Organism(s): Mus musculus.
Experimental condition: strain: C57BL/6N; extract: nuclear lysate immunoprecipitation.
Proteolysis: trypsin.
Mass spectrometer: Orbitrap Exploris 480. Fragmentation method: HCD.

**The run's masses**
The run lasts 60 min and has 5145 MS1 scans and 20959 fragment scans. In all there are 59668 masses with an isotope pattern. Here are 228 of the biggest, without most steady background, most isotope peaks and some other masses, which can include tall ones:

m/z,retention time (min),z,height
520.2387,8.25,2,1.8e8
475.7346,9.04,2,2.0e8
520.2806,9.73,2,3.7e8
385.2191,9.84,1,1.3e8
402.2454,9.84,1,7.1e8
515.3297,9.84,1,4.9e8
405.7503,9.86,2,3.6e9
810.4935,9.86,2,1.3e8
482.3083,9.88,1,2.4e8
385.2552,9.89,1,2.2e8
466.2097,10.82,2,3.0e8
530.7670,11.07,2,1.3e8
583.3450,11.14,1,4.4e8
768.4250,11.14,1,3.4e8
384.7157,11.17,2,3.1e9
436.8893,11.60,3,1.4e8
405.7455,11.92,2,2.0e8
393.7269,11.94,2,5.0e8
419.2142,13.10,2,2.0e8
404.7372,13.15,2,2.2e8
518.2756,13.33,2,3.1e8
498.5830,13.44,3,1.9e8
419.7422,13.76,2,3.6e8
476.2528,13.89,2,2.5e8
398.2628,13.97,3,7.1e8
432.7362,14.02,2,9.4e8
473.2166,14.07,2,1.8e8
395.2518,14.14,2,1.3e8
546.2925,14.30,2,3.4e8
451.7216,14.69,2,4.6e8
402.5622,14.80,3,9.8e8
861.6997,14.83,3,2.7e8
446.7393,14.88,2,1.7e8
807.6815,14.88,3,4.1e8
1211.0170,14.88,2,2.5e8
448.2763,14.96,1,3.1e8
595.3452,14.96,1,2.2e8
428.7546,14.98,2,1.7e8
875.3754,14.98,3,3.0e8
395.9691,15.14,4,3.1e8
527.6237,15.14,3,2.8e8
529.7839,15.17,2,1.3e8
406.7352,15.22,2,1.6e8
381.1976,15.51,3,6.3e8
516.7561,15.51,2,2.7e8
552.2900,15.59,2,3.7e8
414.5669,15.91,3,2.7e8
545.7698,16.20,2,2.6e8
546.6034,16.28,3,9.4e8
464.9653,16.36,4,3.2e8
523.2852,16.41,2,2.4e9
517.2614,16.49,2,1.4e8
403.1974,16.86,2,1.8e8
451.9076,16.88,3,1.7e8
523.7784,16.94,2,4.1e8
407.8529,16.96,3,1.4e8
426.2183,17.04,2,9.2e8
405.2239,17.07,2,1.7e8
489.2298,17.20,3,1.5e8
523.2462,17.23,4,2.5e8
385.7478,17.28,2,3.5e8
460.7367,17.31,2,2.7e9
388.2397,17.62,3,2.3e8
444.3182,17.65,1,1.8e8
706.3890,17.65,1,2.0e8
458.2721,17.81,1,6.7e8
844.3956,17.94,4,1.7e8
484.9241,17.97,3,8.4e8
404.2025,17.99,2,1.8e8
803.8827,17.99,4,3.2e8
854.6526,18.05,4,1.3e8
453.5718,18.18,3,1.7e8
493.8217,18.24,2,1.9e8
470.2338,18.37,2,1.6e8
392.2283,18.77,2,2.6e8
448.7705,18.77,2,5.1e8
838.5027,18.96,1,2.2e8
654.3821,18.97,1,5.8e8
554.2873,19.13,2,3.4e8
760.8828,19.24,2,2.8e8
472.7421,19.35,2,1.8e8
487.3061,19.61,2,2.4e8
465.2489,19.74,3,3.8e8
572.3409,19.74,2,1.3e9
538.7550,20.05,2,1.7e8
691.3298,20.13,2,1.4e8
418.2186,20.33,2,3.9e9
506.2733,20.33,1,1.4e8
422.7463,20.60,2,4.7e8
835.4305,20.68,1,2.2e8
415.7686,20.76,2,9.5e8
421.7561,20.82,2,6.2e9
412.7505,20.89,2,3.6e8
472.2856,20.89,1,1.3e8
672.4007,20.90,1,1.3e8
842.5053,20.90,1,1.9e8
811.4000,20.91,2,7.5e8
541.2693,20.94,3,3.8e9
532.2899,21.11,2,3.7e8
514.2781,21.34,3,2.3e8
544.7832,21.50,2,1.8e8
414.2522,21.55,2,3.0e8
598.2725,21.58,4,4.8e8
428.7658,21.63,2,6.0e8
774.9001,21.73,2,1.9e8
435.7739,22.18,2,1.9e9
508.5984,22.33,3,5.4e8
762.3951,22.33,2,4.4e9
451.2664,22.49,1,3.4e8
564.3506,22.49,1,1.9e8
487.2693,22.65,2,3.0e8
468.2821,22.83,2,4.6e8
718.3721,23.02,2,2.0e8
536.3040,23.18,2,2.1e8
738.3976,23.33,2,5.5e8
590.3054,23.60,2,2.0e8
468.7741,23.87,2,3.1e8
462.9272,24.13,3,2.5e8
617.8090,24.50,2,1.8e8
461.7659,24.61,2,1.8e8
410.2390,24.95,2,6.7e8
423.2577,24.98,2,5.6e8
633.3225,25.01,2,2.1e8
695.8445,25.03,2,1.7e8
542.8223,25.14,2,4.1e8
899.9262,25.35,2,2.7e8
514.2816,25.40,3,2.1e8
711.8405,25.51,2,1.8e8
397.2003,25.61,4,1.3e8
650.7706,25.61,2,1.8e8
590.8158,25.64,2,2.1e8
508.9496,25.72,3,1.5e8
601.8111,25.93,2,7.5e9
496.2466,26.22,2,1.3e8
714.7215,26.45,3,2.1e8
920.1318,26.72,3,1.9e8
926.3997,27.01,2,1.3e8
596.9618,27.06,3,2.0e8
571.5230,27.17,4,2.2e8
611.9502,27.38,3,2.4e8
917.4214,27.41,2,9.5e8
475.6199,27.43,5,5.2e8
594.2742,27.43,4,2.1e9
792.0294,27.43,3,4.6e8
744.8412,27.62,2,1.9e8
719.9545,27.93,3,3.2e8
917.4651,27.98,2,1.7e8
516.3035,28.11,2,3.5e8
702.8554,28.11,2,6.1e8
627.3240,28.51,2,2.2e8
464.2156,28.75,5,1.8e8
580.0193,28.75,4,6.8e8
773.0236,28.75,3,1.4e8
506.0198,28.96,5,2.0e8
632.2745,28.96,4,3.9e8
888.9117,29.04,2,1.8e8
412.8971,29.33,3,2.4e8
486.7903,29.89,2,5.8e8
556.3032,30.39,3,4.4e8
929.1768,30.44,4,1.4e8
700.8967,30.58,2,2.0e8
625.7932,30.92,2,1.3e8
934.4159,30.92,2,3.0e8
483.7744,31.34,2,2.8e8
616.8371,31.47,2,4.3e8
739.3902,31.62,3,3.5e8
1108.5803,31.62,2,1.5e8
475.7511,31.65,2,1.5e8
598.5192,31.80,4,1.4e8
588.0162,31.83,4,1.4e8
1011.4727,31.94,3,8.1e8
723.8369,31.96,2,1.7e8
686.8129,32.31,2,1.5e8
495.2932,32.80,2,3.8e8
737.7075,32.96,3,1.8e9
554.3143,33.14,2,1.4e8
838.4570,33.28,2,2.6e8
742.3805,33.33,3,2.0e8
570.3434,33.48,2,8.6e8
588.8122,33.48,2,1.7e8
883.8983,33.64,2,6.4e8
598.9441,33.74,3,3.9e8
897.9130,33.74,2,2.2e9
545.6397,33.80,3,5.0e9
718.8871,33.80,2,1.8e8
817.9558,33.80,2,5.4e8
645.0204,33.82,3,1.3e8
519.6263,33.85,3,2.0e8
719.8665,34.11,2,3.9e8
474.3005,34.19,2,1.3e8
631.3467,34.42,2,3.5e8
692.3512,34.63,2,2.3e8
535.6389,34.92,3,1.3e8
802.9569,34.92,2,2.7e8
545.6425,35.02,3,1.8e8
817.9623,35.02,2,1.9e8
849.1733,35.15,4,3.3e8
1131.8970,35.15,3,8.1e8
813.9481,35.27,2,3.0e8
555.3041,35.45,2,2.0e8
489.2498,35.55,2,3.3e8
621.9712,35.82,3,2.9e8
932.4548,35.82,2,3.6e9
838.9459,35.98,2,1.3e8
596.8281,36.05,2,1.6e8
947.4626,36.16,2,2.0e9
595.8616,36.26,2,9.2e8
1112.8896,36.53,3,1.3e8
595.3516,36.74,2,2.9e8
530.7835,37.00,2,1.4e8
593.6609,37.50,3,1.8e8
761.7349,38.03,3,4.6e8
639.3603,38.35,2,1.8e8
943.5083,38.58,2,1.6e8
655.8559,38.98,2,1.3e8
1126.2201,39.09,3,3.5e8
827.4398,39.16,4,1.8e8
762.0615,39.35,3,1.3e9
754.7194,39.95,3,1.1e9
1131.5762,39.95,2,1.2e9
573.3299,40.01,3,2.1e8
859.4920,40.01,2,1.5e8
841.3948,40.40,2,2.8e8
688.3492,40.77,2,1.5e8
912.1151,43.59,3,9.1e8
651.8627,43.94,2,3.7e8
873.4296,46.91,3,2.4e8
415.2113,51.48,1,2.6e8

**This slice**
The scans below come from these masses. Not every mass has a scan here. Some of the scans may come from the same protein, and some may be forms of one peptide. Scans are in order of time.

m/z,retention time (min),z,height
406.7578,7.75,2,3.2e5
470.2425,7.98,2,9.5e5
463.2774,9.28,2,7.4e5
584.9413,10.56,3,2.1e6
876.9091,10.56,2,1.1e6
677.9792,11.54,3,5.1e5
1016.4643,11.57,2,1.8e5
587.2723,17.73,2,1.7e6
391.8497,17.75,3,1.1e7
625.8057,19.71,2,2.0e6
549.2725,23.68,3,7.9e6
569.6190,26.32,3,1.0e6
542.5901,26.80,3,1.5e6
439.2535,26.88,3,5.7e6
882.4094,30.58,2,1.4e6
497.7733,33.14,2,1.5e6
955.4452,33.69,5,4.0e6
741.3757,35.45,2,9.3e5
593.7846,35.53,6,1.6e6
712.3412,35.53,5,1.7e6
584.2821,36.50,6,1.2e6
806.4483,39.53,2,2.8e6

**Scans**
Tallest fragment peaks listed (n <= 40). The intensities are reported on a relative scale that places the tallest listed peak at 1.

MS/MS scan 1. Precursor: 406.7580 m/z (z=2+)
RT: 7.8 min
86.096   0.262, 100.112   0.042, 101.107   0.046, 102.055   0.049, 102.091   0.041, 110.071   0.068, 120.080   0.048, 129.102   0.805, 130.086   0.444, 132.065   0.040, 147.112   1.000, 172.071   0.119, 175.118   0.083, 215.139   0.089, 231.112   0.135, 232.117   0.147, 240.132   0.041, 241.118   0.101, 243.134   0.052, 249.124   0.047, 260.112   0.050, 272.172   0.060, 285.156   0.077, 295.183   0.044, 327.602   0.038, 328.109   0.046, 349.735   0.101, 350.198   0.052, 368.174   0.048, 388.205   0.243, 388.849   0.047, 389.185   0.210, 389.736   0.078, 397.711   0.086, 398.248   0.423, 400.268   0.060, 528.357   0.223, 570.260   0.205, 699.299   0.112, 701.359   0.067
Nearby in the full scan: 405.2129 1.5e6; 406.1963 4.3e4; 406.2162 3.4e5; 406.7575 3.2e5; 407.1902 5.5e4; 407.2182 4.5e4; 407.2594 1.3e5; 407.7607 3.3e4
Leading candidate: no confident match

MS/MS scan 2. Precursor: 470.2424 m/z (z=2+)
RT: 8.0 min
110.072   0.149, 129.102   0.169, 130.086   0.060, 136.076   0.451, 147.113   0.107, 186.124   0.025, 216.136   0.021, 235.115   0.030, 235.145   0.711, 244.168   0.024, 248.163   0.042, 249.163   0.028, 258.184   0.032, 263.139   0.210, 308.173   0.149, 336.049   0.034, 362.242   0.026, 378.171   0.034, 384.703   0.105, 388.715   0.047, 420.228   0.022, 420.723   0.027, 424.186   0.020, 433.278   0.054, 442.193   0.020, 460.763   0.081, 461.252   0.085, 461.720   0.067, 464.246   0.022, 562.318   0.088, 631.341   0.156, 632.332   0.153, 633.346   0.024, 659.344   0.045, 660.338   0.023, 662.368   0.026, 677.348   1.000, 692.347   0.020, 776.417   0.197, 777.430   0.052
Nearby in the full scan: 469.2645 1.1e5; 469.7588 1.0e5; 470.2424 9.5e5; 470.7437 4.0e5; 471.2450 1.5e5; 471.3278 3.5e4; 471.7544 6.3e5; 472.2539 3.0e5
Leading candidate: YVDEASKK [0.99]
Protein: Small ribosomal subunit protein uS9 (Rps16, P14131)
Peak labels: 677.348 = y6, 235.145 = a2, 136.076 = Imm-Y, 263.139 = b2, 776.417 = y7, 129.102 = y1-H2O, 147.113 = y1, 562.318 = y5, 130.086 = y1-NH3, 433.278 = y4, 388.715 = y7²⁺, 659.344 = y6-H2O, 378.171 = b3, 258.184 = y2-NH3, 362.242 = y3, 216.136 = int. SK

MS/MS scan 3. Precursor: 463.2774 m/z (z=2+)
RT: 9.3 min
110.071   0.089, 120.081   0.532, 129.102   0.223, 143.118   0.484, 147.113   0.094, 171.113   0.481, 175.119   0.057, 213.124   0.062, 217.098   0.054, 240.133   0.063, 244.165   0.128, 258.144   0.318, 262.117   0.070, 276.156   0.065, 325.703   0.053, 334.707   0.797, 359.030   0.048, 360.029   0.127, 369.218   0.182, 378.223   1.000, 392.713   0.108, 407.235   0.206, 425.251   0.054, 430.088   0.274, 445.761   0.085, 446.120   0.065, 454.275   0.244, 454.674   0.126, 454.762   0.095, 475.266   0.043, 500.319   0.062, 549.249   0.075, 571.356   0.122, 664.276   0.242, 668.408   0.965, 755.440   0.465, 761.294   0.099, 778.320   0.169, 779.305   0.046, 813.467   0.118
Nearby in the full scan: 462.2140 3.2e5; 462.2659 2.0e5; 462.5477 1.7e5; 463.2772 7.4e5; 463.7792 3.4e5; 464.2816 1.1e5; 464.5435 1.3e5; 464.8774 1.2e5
Leading candidate: GLSPAQKPK [0.99]
Protein: Zinc finger protein 638 (Znf638, Q61464)
Peak labels: 378.223 = y7²⁺, 668.408 = y6, 334.707 = y6²⁺, 143.118 = a2, 171.113 = b2, 755.440 = y7, 258.144 = b3, 454.275 = prec-H2O²⁺, 129.102 = y1-H2O, 369.218 = y7-H2O²⁺, 244.165 = y2, 571.356 = y5, 454.762 = prec-NH3²⁺, 147.113 = y1, 240.133 = b3-H2O, 500.319 = y4, 425.251 = int. PAQK

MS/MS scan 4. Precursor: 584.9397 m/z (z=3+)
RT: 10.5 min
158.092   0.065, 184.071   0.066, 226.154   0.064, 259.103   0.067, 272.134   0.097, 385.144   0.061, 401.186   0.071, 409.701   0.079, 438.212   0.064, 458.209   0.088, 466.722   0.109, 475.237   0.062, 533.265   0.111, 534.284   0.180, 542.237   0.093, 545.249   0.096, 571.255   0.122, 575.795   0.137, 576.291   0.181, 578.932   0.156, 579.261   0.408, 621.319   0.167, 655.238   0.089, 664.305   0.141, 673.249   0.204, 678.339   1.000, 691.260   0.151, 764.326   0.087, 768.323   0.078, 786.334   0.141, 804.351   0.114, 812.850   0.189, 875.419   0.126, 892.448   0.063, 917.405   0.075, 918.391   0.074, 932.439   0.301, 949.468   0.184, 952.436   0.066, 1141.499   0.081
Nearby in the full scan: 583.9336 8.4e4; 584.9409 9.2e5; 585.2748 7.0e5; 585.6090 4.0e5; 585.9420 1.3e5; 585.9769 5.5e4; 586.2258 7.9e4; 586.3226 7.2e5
Leading candidate: KPDEAAPENHMEGTAR [0.90]
Protein: Zinc fingers and homeoboxes protein 2 (Zhx2, Q8C0C0)
Peak labels: 579.261 = prec-NH3³⁺, 812.850 = y15²⁺, 578.932 = prec-H2O³⁺, 664.305 = y6, 571.255 = y10²⁺, 533.265 = y5, 545.249 = b10²⁺, 542.237 = y15³⁺, 458.209 = y8²⁺, 764.326 = y14²⁺, 1141.499 = y10, 401.186 = y7²⁺, 952.436 = b9, 158.092 = y1-NH3, 226.154 = b2

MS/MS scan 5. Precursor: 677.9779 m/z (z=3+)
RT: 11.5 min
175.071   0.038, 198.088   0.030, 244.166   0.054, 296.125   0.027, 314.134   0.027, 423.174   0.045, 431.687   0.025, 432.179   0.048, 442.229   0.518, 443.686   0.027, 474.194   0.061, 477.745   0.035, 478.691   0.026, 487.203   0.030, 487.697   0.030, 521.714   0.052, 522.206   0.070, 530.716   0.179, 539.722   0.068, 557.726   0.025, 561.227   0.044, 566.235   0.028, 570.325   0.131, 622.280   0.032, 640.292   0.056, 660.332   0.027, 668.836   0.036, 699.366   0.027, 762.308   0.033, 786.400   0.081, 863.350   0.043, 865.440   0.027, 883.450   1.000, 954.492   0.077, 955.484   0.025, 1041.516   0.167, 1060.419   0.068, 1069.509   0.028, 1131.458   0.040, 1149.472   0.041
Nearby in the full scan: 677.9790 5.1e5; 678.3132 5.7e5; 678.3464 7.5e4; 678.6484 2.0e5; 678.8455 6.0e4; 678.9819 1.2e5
Leading candidate: SSQGNSSNTQSAPSEPASAPK [0.99]
Protein: Zinc finger, MYND-type containing 8 (Zmynd8, E9Q8D1)
Peak labels: 883.450 = y9, 442.229 = y9²⁺, 1041.516 = y11, 570.325 = y6, 786.400 = y8, 954.492 = y10, 1060.419 = b11-H2O, 474.194 = b5, 244.166 = y2, 561.227 = b6, 863.350 = b9, 1149.472 = b12, 1131.458 = b12-H2O, 175.071 = b2, 477.745 = y10²⁺, 762.308 = b8, 296.125 = int. PSE-H2O, 699.366 = y7, 865.440 = y9-H2O, 314.134 = int. PSE

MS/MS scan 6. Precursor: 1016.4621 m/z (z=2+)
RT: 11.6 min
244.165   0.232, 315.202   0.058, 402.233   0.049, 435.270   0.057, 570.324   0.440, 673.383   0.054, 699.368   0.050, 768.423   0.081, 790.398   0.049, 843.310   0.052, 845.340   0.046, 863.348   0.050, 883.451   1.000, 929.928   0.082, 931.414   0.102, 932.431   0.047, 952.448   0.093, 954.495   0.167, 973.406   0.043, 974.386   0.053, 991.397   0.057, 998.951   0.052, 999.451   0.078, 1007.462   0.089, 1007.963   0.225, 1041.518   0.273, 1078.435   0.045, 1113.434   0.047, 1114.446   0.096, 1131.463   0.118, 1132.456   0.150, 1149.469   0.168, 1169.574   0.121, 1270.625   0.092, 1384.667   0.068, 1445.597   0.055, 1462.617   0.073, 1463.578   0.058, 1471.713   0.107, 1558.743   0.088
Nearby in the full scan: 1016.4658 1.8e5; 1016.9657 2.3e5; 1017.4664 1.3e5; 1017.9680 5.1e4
Same neutral mass as scan 5, at another charge and at about the same time. Recurring here: scan 5's b9, b12, y2, y6, y7, y9, y10 and y11.
Leading candidate: SSQGNSSNTQSAPSEPASAPK [0.99]
Protein: Zinc finger, MYND-type containing 8 (Zmynd8, E9Q8D1)
Peak labels: 883.451 = y9, 570.324 = y6, 1041.518 = y11, 244.165 = y2, 1149.469 = b12, 954.495 = y10, 1132.456 = b12-NH3, 1169.574 = y12, 1131.463 = b12-H2O, 1471.713 = y15, 1270.625 = y13, 1007.462 = prec-H2O²⁺, 1558.743 = y16, 1462.617 = b15, 1384.667 = y14, 315.202 = y3, 991.397 = b10, 974.386 = b10-NH3, 863.348 = b9, 699.368 = y7, 402.233 = y4, 845.340 = b9-H2O, 1078.435 = b11, 973.406 = b10-H2O

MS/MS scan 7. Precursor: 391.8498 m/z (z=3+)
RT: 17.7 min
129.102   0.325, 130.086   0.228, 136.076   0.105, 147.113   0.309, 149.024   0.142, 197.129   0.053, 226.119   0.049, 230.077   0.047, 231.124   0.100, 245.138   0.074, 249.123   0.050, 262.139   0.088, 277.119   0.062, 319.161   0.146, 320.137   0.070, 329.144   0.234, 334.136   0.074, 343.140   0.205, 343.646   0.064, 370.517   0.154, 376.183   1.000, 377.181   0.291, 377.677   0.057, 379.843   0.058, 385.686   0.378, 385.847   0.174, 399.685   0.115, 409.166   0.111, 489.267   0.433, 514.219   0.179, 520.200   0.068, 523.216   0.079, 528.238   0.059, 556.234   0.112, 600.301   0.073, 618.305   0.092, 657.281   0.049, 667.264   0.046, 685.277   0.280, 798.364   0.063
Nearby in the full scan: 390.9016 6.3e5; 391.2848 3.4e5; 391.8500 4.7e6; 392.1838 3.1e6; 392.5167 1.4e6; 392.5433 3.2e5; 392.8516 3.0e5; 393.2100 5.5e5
Leading candidate: (pyro)-QRC(cam)QEGGDIK [0.90]
Protein: Junctophilin-1 (Jph1, Q9ET80)
Peak labels: 489.267 = y5, 129.102 = y1-H2O, 147.113 = y1, 685.277 = b5, 130.086 = y1-NH3, 343.140 = b5²⁺, 514.219 = b9²⁺, 385.847 = prec-H2O³⁺, 556.234 = b4, 618.305 = y6, 334.136 = b5-H2O²⁺, 245.138 = y5²⁺, 600.301 = y6-H2O, 528.238 = a4, 657.281 = a5, 230.077 = int. GGD, 667.264 = b5-H2O

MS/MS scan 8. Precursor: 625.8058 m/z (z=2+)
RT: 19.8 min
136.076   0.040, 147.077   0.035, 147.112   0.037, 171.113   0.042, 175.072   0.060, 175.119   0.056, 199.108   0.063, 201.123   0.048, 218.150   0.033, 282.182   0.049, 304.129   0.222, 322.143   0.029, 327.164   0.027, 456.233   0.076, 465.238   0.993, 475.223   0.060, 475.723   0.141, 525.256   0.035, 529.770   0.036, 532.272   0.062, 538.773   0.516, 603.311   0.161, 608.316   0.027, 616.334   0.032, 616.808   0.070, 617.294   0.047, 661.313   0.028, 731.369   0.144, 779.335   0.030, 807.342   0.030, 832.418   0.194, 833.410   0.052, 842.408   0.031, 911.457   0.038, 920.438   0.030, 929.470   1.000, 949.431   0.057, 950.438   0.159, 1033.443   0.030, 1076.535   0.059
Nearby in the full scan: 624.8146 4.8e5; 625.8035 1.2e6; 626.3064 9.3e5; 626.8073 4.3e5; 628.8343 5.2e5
Leading candidate: SSFPTQAEVER [0.99]
Protein: Zinc fingers and homeoboxes protein 2 (Zhx2, Q8C0C0)
Peak labels: 929.470 = y8, 465.238 = y8²⁺, 538.773 = y9²⁺, 304.129 = b3-H2O, 832.418 = y7, 603.311 = y5, 731.369 = y6, 456.233 = y8-H2O²⁺, 199.108 = int. PT, 532.272 = y4, 175.072 = b2, 1076.535 = y9, 175.119 = y1, 617.294 = prec-NH3²⁺, 171.113 = int. PT-CO, 911.457 = y8-H2O, 529.770 = y9-H2O²⁺, 147.077 = a2, 322.143 = b3, 327.164 = int. PTQ

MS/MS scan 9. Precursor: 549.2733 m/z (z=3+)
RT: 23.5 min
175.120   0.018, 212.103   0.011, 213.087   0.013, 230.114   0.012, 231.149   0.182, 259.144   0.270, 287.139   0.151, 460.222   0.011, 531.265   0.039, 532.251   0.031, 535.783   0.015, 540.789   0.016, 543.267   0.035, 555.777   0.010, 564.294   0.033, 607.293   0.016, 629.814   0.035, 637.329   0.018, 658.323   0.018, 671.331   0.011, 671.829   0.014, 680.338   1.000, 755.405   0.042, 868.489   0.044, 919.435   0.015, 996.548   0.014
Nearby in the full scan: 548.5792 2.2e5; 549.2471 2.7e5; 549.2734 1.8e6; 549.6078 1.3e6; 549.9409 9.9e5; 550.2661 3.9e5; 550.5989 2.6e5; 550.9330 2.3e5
Leading candidate: GTAGTAGVQGREDRDR [0.90]
Protein: Fibroblast growth factor (Fgf9, Q3TYJ7)
Peak labels: 680.338 = y12²⁺, 287.139 = b4, 629.814 = y11²⁺, 543.267 = b12²⁺, 175.120 = y1, 671.829 = y12-NH3²⁺, 230.114 = b3, 671.331 = y12-H2O²⁺, 212.103 = b3-H2O

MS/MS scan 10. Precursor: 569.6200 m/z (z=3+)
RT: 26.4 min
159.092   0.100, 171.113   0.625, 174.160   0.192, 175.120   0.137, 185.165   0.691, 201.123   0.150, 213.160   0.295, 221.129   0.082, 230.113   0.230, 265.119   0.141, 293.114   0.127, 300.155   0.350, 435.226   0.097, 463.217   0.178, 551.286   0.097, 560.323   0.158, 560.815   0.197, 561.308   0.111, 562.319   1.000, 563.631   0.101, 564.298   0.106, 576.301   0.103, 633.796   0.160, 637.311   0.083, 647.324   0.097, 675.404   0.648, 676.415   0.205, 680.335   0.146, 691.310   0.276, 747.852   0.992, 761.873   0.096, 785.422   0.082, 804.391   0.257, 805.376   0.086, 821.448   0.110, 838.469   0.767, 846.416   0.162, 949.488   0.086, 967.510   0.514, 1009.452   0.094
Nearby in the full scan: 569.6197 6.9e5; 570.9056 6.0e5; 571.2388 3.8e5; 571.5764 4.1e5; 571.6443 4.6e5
Leading candidate: VILDEKEEDEFNVK [0.90]
Protein: Zinc finger protein 638 (Znf638, Q61464)
Peak labels: 747.852 = y12²⁺, 185.165 = a2, 213.160 = b2, 691.310 = y11²⁺, 804.391 = y13²⁺, 633.796 = y10²⁺, 1009.452 = y8

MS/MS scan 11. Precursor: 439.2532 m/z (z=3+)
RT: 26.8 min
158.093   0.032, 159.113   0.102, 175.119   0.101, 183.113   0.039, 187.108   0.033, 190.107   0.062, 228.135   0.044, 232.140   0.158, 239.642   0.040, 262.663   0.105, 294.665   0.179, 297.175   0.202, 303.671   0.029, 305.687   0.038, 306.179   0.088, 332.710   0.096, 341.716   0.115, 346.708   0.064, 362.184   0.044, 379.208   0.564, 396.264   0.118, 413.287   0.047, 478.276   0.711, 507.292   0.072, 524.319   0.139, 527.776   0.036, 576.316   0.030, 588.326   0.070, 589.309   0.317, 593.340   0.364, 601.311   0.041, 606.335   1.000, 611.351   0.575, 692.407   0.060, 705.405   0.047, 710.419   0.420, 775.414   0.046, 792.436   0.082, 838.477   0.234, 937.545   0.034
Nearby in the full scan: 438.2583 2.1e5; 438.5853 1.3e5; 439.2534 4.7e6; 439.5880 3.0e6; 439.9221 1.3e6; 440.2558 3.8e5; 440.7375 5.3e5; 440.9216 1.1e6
Leading candidate: KGPLQSVQVFGR [0.99]
Protein: Small ribosomal subunit protein uS9 (Rps16, P14131)
Peak labels: 606.335 = y5, 478.276 = y4, 611.351 = b6, 379.208 = y3, 710.419 = b7, 593.340 = b6-H2O, 589.309 = y5-NH3, 838.477 = b8, 297.175 = b6-H2O²⁺, 232.140 = y2, 524.319 = b5, 396.264 = b4, 262.663 = b5²⁺, 159.113 = int. SV-CO, 175.119 = y1, 306.179 = b6²⁺, 792.436 = y7, 507.292 = b5-NH3, 346.708 = b7-H2O²⁺, 190.107 = y3²⁺, 692.407 = b7-H2O, 705.405 = y6, 775.414 = y7-NH3, 362.184 = y3-NH3, 228.135 = int. VQ, 239.642 = y4²⁺, 937.545 = b9, 187.108 = int. SV, 158.093 = y1-NH3, 303.671 = y5²⁺

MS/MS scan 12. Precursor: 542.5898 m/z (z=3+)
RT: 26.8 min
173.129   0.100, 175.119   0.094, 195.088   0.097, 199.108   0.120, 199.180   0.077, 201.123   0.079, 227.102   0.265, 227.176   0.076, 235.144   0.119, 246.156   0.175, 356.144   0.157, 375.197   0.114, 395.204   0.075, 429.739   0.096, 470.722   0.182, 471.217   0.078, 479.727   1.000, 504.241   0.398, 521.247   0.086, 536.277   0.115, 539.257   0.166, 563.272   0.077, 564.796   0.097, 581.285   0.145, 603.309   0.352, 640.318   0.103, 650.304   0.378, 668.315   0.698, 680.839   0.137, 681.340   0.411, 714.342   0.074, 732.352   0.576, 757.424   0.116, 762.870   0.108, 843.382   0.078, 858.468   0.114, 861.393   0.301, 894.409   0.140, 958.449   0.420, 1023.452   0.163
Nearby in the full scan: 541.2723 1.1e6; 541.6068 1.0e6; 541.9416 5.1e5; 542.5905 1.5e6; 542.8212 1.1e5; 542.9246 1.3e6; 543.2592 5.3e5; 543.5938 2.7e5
Leading candidate: HGISWSPEEVEEAR [0.99]
Protein: Zinc fingers and homeoboxes protein 2 (Zhx2, Q8C0C0)
Peak labels: 479.727 = y8²⁺, 668.315 = b6, 732.352 = y6, 958.449 = y8, 504.241 = y4, 650.304 = b6-H2O, 603.309 = y5, 861.393 = y7, 227.102 = int. PE, 470.722 = y8-H2O²⁺, 246.156 = y2, 1023.452 = b9, 356.144 = int. PEE, 581.285 = b5, 894.409 = b8, 199.108 = int. PE-CO, 375.197 = y3, 640.318 = a6, 173.129 = int. IS-CO, 195.088 = b2, 175.119 = y1, 201.123 = int. IS, 471.217 = y8-NH3²⁺, 843.382 = y7-H2O, 563.272 = b5-H2O, 395.204 = b4, 714.342 = y6-H2O

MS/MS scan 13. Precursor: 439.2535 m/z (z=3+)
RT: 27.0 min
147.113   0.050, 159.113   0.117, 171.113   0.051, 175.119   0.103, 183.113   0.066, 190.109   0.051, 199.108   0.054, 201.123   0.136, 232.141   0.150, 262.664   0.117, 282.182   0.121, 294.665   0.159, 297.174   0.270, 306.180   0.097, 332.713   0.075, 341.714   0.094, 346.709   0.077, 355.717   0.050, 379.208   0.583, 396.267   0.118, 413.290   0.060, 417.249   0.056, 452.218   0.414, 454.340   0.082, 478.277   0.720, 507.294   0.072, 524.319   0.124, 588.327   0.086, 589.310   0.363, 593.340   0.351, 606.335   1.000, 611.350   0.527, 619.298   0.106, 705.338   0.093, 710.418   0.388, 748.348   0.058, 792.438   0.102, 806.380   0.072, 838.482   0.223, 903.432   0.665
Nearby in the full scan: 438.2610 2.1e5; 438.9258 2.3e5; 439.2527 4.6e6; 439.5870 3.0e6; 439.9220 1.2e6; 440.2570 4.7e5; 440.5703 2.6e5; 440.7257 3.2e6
The same precursor as scan 11 and at about the same time. The peaks in common include scan 11's b8, y1, y2, y3, y3²⁺, y4, y5 and y7.
Leading candidate: KGPLQSVQVFGR [0.99]
Protein: Small ribosomal subunit protein uS9 (Rps16, P14131)
Peak labels: 606.335 = y5, 478.277 = y4, 379.208 = y3, 611.350 = b6, 710.418 = b7, 589.310 = y5-NH3, 593.340 = b6-H2O, 297.174 = b6-H2O²⁺, 838.482 = b8, 232.141 = y2, 524.319 = b5, 396.267 = b4, 262.664 = b5²⁺, 175.119 = y1, 792.438 = y7, 306.180 = b6²⁺, 346.709 = b7-H2O²⁺, 507.294 = b5-NH3, 190.109 = y3²⁺, 355.717 = b7²⁺

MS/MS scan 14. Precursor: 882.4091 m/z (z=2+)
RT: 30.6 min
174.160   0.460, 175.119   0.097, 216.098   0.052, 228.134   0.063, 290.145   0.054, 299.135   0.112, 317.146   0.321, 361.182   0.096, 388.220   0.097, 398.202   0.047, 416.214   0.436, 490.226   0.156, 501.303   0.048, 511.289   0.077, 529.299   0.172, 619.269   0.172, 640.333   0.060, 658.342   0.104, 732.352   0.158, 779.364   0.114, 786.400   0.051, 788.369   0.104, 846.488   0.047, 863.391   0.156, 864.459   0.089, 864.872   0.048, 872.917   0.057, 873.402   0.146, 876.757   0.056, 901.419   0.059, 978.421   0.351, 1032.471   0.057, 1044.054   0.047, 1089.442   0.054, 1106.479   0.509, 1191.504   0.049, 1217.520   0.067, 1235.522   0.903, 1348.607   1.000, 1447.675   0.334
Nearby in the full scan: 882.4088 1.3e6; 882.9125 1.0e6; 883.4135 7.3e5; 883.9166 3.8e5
Leading candidate: TSQVLEQDMLEEADR [0.99]
Protein: Zinc fingers and homeoboxes protein 2 (Zhx2, Q8C0C0)
Peak labels: 1348.607 = y11, 1235.522 = y10, 1106.479 = y9, 416.214 = b4, 978.421 = y8, 1447.675 = y12, 317.146 = b3, 619.269 = y5, 529.299 = b5, 732.352 = y6, 863.391 = y7, 490.226 = y4, 873.402 = prec-H2O²⁺, 779.364 = y13-H2O²⁺, 299.135 = b3-H2O, 788.369 = y13²⁺, 658.342 = b6, 175.119 = y1, 388.220 = a4, 361.182 = y3, 511.289 = b5-H2O, 1217.520 = y10-H2O, 228.134 = int. QV, 640.333 = b6-H2O, 901.419 = b8, 1032.471 = b9, 290.145 = y2, 216.098 = int. SQ, 786.400 = b7, 501.303 = a5, 398.202 = b4-H2O

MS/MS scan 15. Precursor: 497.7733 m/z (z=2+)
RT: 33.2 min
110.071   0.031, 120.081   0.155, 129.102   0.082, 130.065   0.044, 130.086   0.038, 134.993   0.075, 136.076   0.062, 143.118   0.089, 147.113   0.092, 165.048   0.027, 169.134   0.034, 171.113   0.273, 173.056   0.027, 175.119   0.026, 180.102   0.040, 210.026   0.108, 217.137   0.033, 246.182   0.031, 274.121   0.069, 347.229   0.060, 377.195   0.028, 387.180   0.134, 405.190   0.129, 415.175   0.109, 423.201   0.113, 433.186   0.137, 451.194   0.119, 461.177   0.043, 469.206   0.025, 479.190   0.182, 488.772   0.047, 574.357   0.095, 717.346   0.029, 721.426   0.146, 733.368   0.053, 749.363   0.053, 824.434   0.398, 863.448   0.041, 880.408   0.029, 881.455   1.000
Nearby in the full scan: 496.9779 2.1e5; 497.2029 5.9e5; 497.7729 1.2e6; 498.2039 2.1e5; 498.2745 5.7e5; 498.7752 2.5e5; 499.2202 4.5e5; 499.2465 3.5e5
Leading candidate: LGCFNLTVK [0.99]
Protein: Histone deacetylase 2 (Hdac2, P70288)
Peak labels: 881.455 = y8, 824.434 = y7, 171.113 = b2, 120.081 = Imm-F, 721.426 = y6, 574.357 = y5, 147.113 = y1, 143.118 = a2, 129.102 = y1-H2O, 274.121 = b3, 347.229 = y3, 749.363 = b7, 488.772 = prec-H2O²⁺, 863.448 = y8-H2O, 130.086 = y1-NH3, 246.182 = y2

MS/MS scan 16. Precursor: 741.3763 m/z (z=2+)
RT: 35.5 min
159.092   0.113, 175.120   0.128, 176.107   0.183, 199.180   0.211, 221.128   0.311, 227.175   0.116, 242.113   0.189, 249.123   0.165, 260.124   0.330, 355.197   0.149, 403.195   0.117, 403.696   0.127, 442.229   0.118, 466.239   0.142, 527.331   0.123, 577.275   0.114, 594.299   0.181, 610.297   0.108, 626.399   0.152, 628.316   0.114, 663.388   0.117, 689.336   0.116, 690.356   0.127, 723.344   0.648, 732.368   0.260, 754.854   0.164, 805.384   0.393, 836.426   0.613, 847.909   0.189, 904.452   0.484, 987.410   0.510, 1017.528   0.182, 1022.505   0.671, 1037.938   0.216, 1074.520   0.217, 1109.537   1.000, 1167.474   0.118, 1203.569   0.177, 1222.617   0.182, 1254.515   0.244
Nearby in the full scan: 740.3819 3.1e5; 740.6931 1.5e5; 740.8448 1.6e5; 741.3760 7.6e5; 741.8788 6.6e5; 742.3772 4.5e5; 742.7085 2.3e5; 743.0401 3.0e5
Leading candidate: TGTLSWLEQYQR [0.99]
Protein: Zinc fingers and homeoboxes protein 2 (Zhx2, Q8C0C0)
Peak labels: 1109.537 = y8, 1022.505 = y7, 723.344 = y5, 836.426 = y6, 260.124 = b3, 732.368 = prec-H2O²⁺, 242.113 = b3-H2O, 1222.617 = y9, 594.299 = y4, 355.197 = b4-H2O, 466.239 = y3, 175.120 = y1, 442.229 = b5-H2O, 577.275 = y4-NH3, 159.092 = Imm-W

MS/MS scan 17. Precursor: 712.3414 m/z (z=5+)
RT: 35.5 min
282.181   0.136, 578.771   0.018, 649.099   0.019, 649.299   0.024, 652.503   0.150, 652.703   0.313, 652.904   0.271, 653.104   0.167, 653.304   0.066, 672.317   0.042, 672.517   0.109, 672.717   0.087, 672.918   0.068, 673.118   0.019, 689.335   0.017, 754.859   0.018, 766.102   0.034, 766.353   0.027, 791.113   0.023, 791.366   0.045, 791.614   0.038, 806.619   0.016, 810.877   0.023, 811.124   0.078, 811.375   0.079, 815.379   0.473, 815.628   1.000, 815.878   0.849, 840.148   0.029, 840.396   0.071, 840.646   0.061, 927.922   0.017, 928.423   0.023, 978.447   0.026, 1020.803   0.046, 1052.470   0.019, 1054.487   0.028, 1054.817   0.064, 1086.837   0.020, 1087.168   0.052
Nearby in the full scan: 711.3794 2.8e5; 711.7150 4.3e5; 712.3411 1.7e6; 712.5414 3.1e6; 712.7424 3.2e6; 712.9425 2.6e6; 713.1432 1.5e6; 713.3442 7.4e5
Leading candidate: LSVPTSEWQRGDVFTC(cam)SVMHEALHNHYTQK [0.60]
Peak labels: 652.703 = y27⁵⁺ M+1, 652.904 = y27⁵⁺ M+2, 653.104 = y27⁵⁺ M+3, 652.503 = y27⁵⁺, 282.181 = b3-H2O, 672.517 = y28⁵⁺ M+1, 672.717 = y28⁵⁺ M+2, 672.918 = y28⁵⁺ M+3, 1054.817 = y26³⁺ M+1, 1087.168 = y27³⁺ M+1, 1020.803 = y25³⁺, 672.317 = y28⁵⁺, 1054.487 = y26³⁺, 978.447 = y16²⁺, 928.423 = y15²⁺ M+1, 1086.837 = y27³⁺, 754.859 = y12²⁺, 927.922 = y15²⁺, 689.335 = y11²⁺

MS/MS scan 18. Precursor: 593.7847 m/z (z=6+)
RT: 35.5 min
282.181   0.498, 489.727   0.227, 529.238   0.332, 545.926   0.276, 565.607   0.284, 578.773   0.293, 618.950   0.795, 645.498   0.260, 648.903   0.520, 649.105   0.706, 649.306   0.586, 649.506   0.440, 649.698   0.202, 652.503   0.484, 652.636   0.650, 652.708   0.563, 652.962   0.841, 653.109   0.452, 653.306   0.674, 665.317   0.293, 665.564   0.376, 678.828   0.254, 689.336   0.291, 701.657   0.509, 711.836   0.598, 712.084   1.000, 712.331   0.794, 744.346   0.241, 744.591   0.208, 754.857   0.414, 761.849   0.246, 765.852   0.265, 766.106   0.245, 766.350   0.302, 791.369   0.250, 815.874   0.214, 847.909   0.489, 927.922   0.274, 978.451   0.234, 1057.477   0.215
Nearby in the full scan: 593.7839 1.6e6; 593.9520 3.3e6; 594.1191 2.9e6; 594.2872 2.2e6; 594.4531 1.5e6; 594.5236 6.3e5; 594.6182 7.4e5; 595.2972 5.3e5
Leading candidate: LSVPTSEWQRGDVFTC(cam)SVMHEALHNHYTQK [0.60]
Peak labels: 618.950 = y15³⁺, 652.636 = y16³⁺, 701.657 = y17³⁺, 282.181 = b3-H2O, 847.909 = y14²⁺, 754.857 = y12²⁺, 689.336 = y11²⁺, 565.607 = y14³⁺, 927.922 = y15²⁺, 678.828 = b12²⁺, 978.451 = y16²⁺

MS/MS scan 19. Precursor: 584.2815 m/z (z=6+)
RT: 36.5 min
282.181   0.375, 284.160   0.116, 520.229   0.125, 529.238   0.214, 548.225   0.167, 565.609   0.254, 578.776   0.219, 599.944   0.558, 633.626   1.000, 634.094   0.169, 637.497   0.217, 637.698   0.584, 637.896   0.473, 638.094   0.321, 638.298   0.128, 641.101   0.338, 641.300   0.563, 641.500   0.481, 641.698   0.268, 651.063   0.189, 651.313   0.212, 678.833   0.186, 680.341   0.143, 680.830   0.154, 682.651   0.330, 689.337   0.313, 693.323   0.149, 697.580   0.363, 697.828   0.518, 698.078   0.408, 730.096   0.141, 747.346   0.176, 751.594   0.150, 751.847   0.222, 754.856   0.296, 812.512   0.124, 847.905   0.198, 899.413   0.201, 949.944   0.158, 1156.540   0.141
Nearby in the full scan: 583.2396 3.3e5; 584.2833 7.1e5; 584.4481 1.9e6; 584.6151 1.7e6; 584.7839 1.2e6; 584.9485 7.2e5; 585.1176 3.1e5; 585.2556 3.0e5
Leading candidate: LSVPTSEWQRGDVFTCSVMHEALHNHYTQK [0.60]
Peak labels: 633.626 = y16³⁺, 599.944 = y15³⁺, 282.181 = b3-H2O, 682.651 = y17³⁺, 689.337 = y11²⁺, 754.856 = y12²⁺, 565.609 = y14³⁺, 899.413 = y15²⁺, 847.905 = y14²⁺, 678.833 = b12²⁺, 949.944 = y16²⁺, 680.830 = y11-NH3²⁺, 680.341 = y11-H2O²⁺, 284.160 = int. SVP

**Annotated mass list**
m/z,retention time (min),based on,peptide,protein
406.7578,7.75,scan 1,not assigned,-
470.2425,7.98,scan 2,YVDEASKK,Rps16
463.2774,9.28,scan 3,GLSPAQKPK,Znf638
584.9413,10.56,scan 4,KPDEAAPENHMEGTAR,Zhx2
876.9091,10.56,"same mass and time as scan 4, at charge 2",KPDEAAPENHMEGTAR,Zhx2
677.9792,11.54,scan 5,SSQGNSSNTQSAPSEPASAPK,Zmynd8
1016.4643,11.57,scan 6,SSQGNSSNTQSAPSEPASAPK,Zmynd8
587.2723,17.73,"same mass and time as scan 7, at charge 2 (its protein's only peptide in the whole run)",(pyro)-QRC(cam)QEGGDIK,Jph1 (rests on one peptide)
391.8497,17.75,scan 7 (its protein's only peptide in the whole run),(pyro)-QRC(cam)QEGGDIK,Jph1 (rests on one peptide)
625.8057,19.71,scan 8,SSFPTQAEVER,Zhx2
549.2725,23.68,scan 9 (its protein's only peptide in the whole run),GTAGTAGVQGREDRDR,Fgf9 (rests on one peptide)
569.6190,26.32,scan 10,VILDEKEEDEFNVK,Znf638
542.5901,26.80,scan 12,HGISWSPEEVEEAR,Zhx2
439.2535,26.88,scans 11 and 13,KGPLQSVQVFGR,Rps16
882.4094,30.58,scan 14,TSQVLEQDMLEEADR,Zhx2
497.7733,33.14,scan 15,LGCFNLTVK,Hdac2
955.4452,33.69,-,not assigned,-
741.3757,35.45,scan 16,TGTLSWLEQYQR,Zhx2
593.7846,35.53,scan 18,LSVPTSEWQRGDVFTC(cam)SVMHEALHNHYTQK (uncertain),-
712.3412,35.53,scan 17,LSVPTSEWQRGDVFTC(cam)SVMHEALHNHYTQK (uncertain),-
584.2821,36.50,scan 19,LSVPTSEWQRGDVFTCSVMHEALHNHYTQK (uncertain),-
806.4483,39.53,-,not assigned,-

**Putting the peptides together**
- Scans 2, 11 and 13: 2 peptides of Small ribosomal subunit protein uS9 (Rps16, P14131). These scans cover residues 4-15 and 99-106 of its 146 residues.
- Scans 3 and 10: 2 peptides of Zinc finger protein 638 (Znf638, Q61464). These scans cover residues 604-612 and 1303-1316 of its 1960 residues.
- Scans 4, 8, 12, 14 and 16: 5 peptides of Zinc fingers and homeoboxes protein 2 (Zhx2, Q8C0C0). These scans cover residues 15-29, 202-217, 317-330, 551-561 and 685-696 of its 836 residues.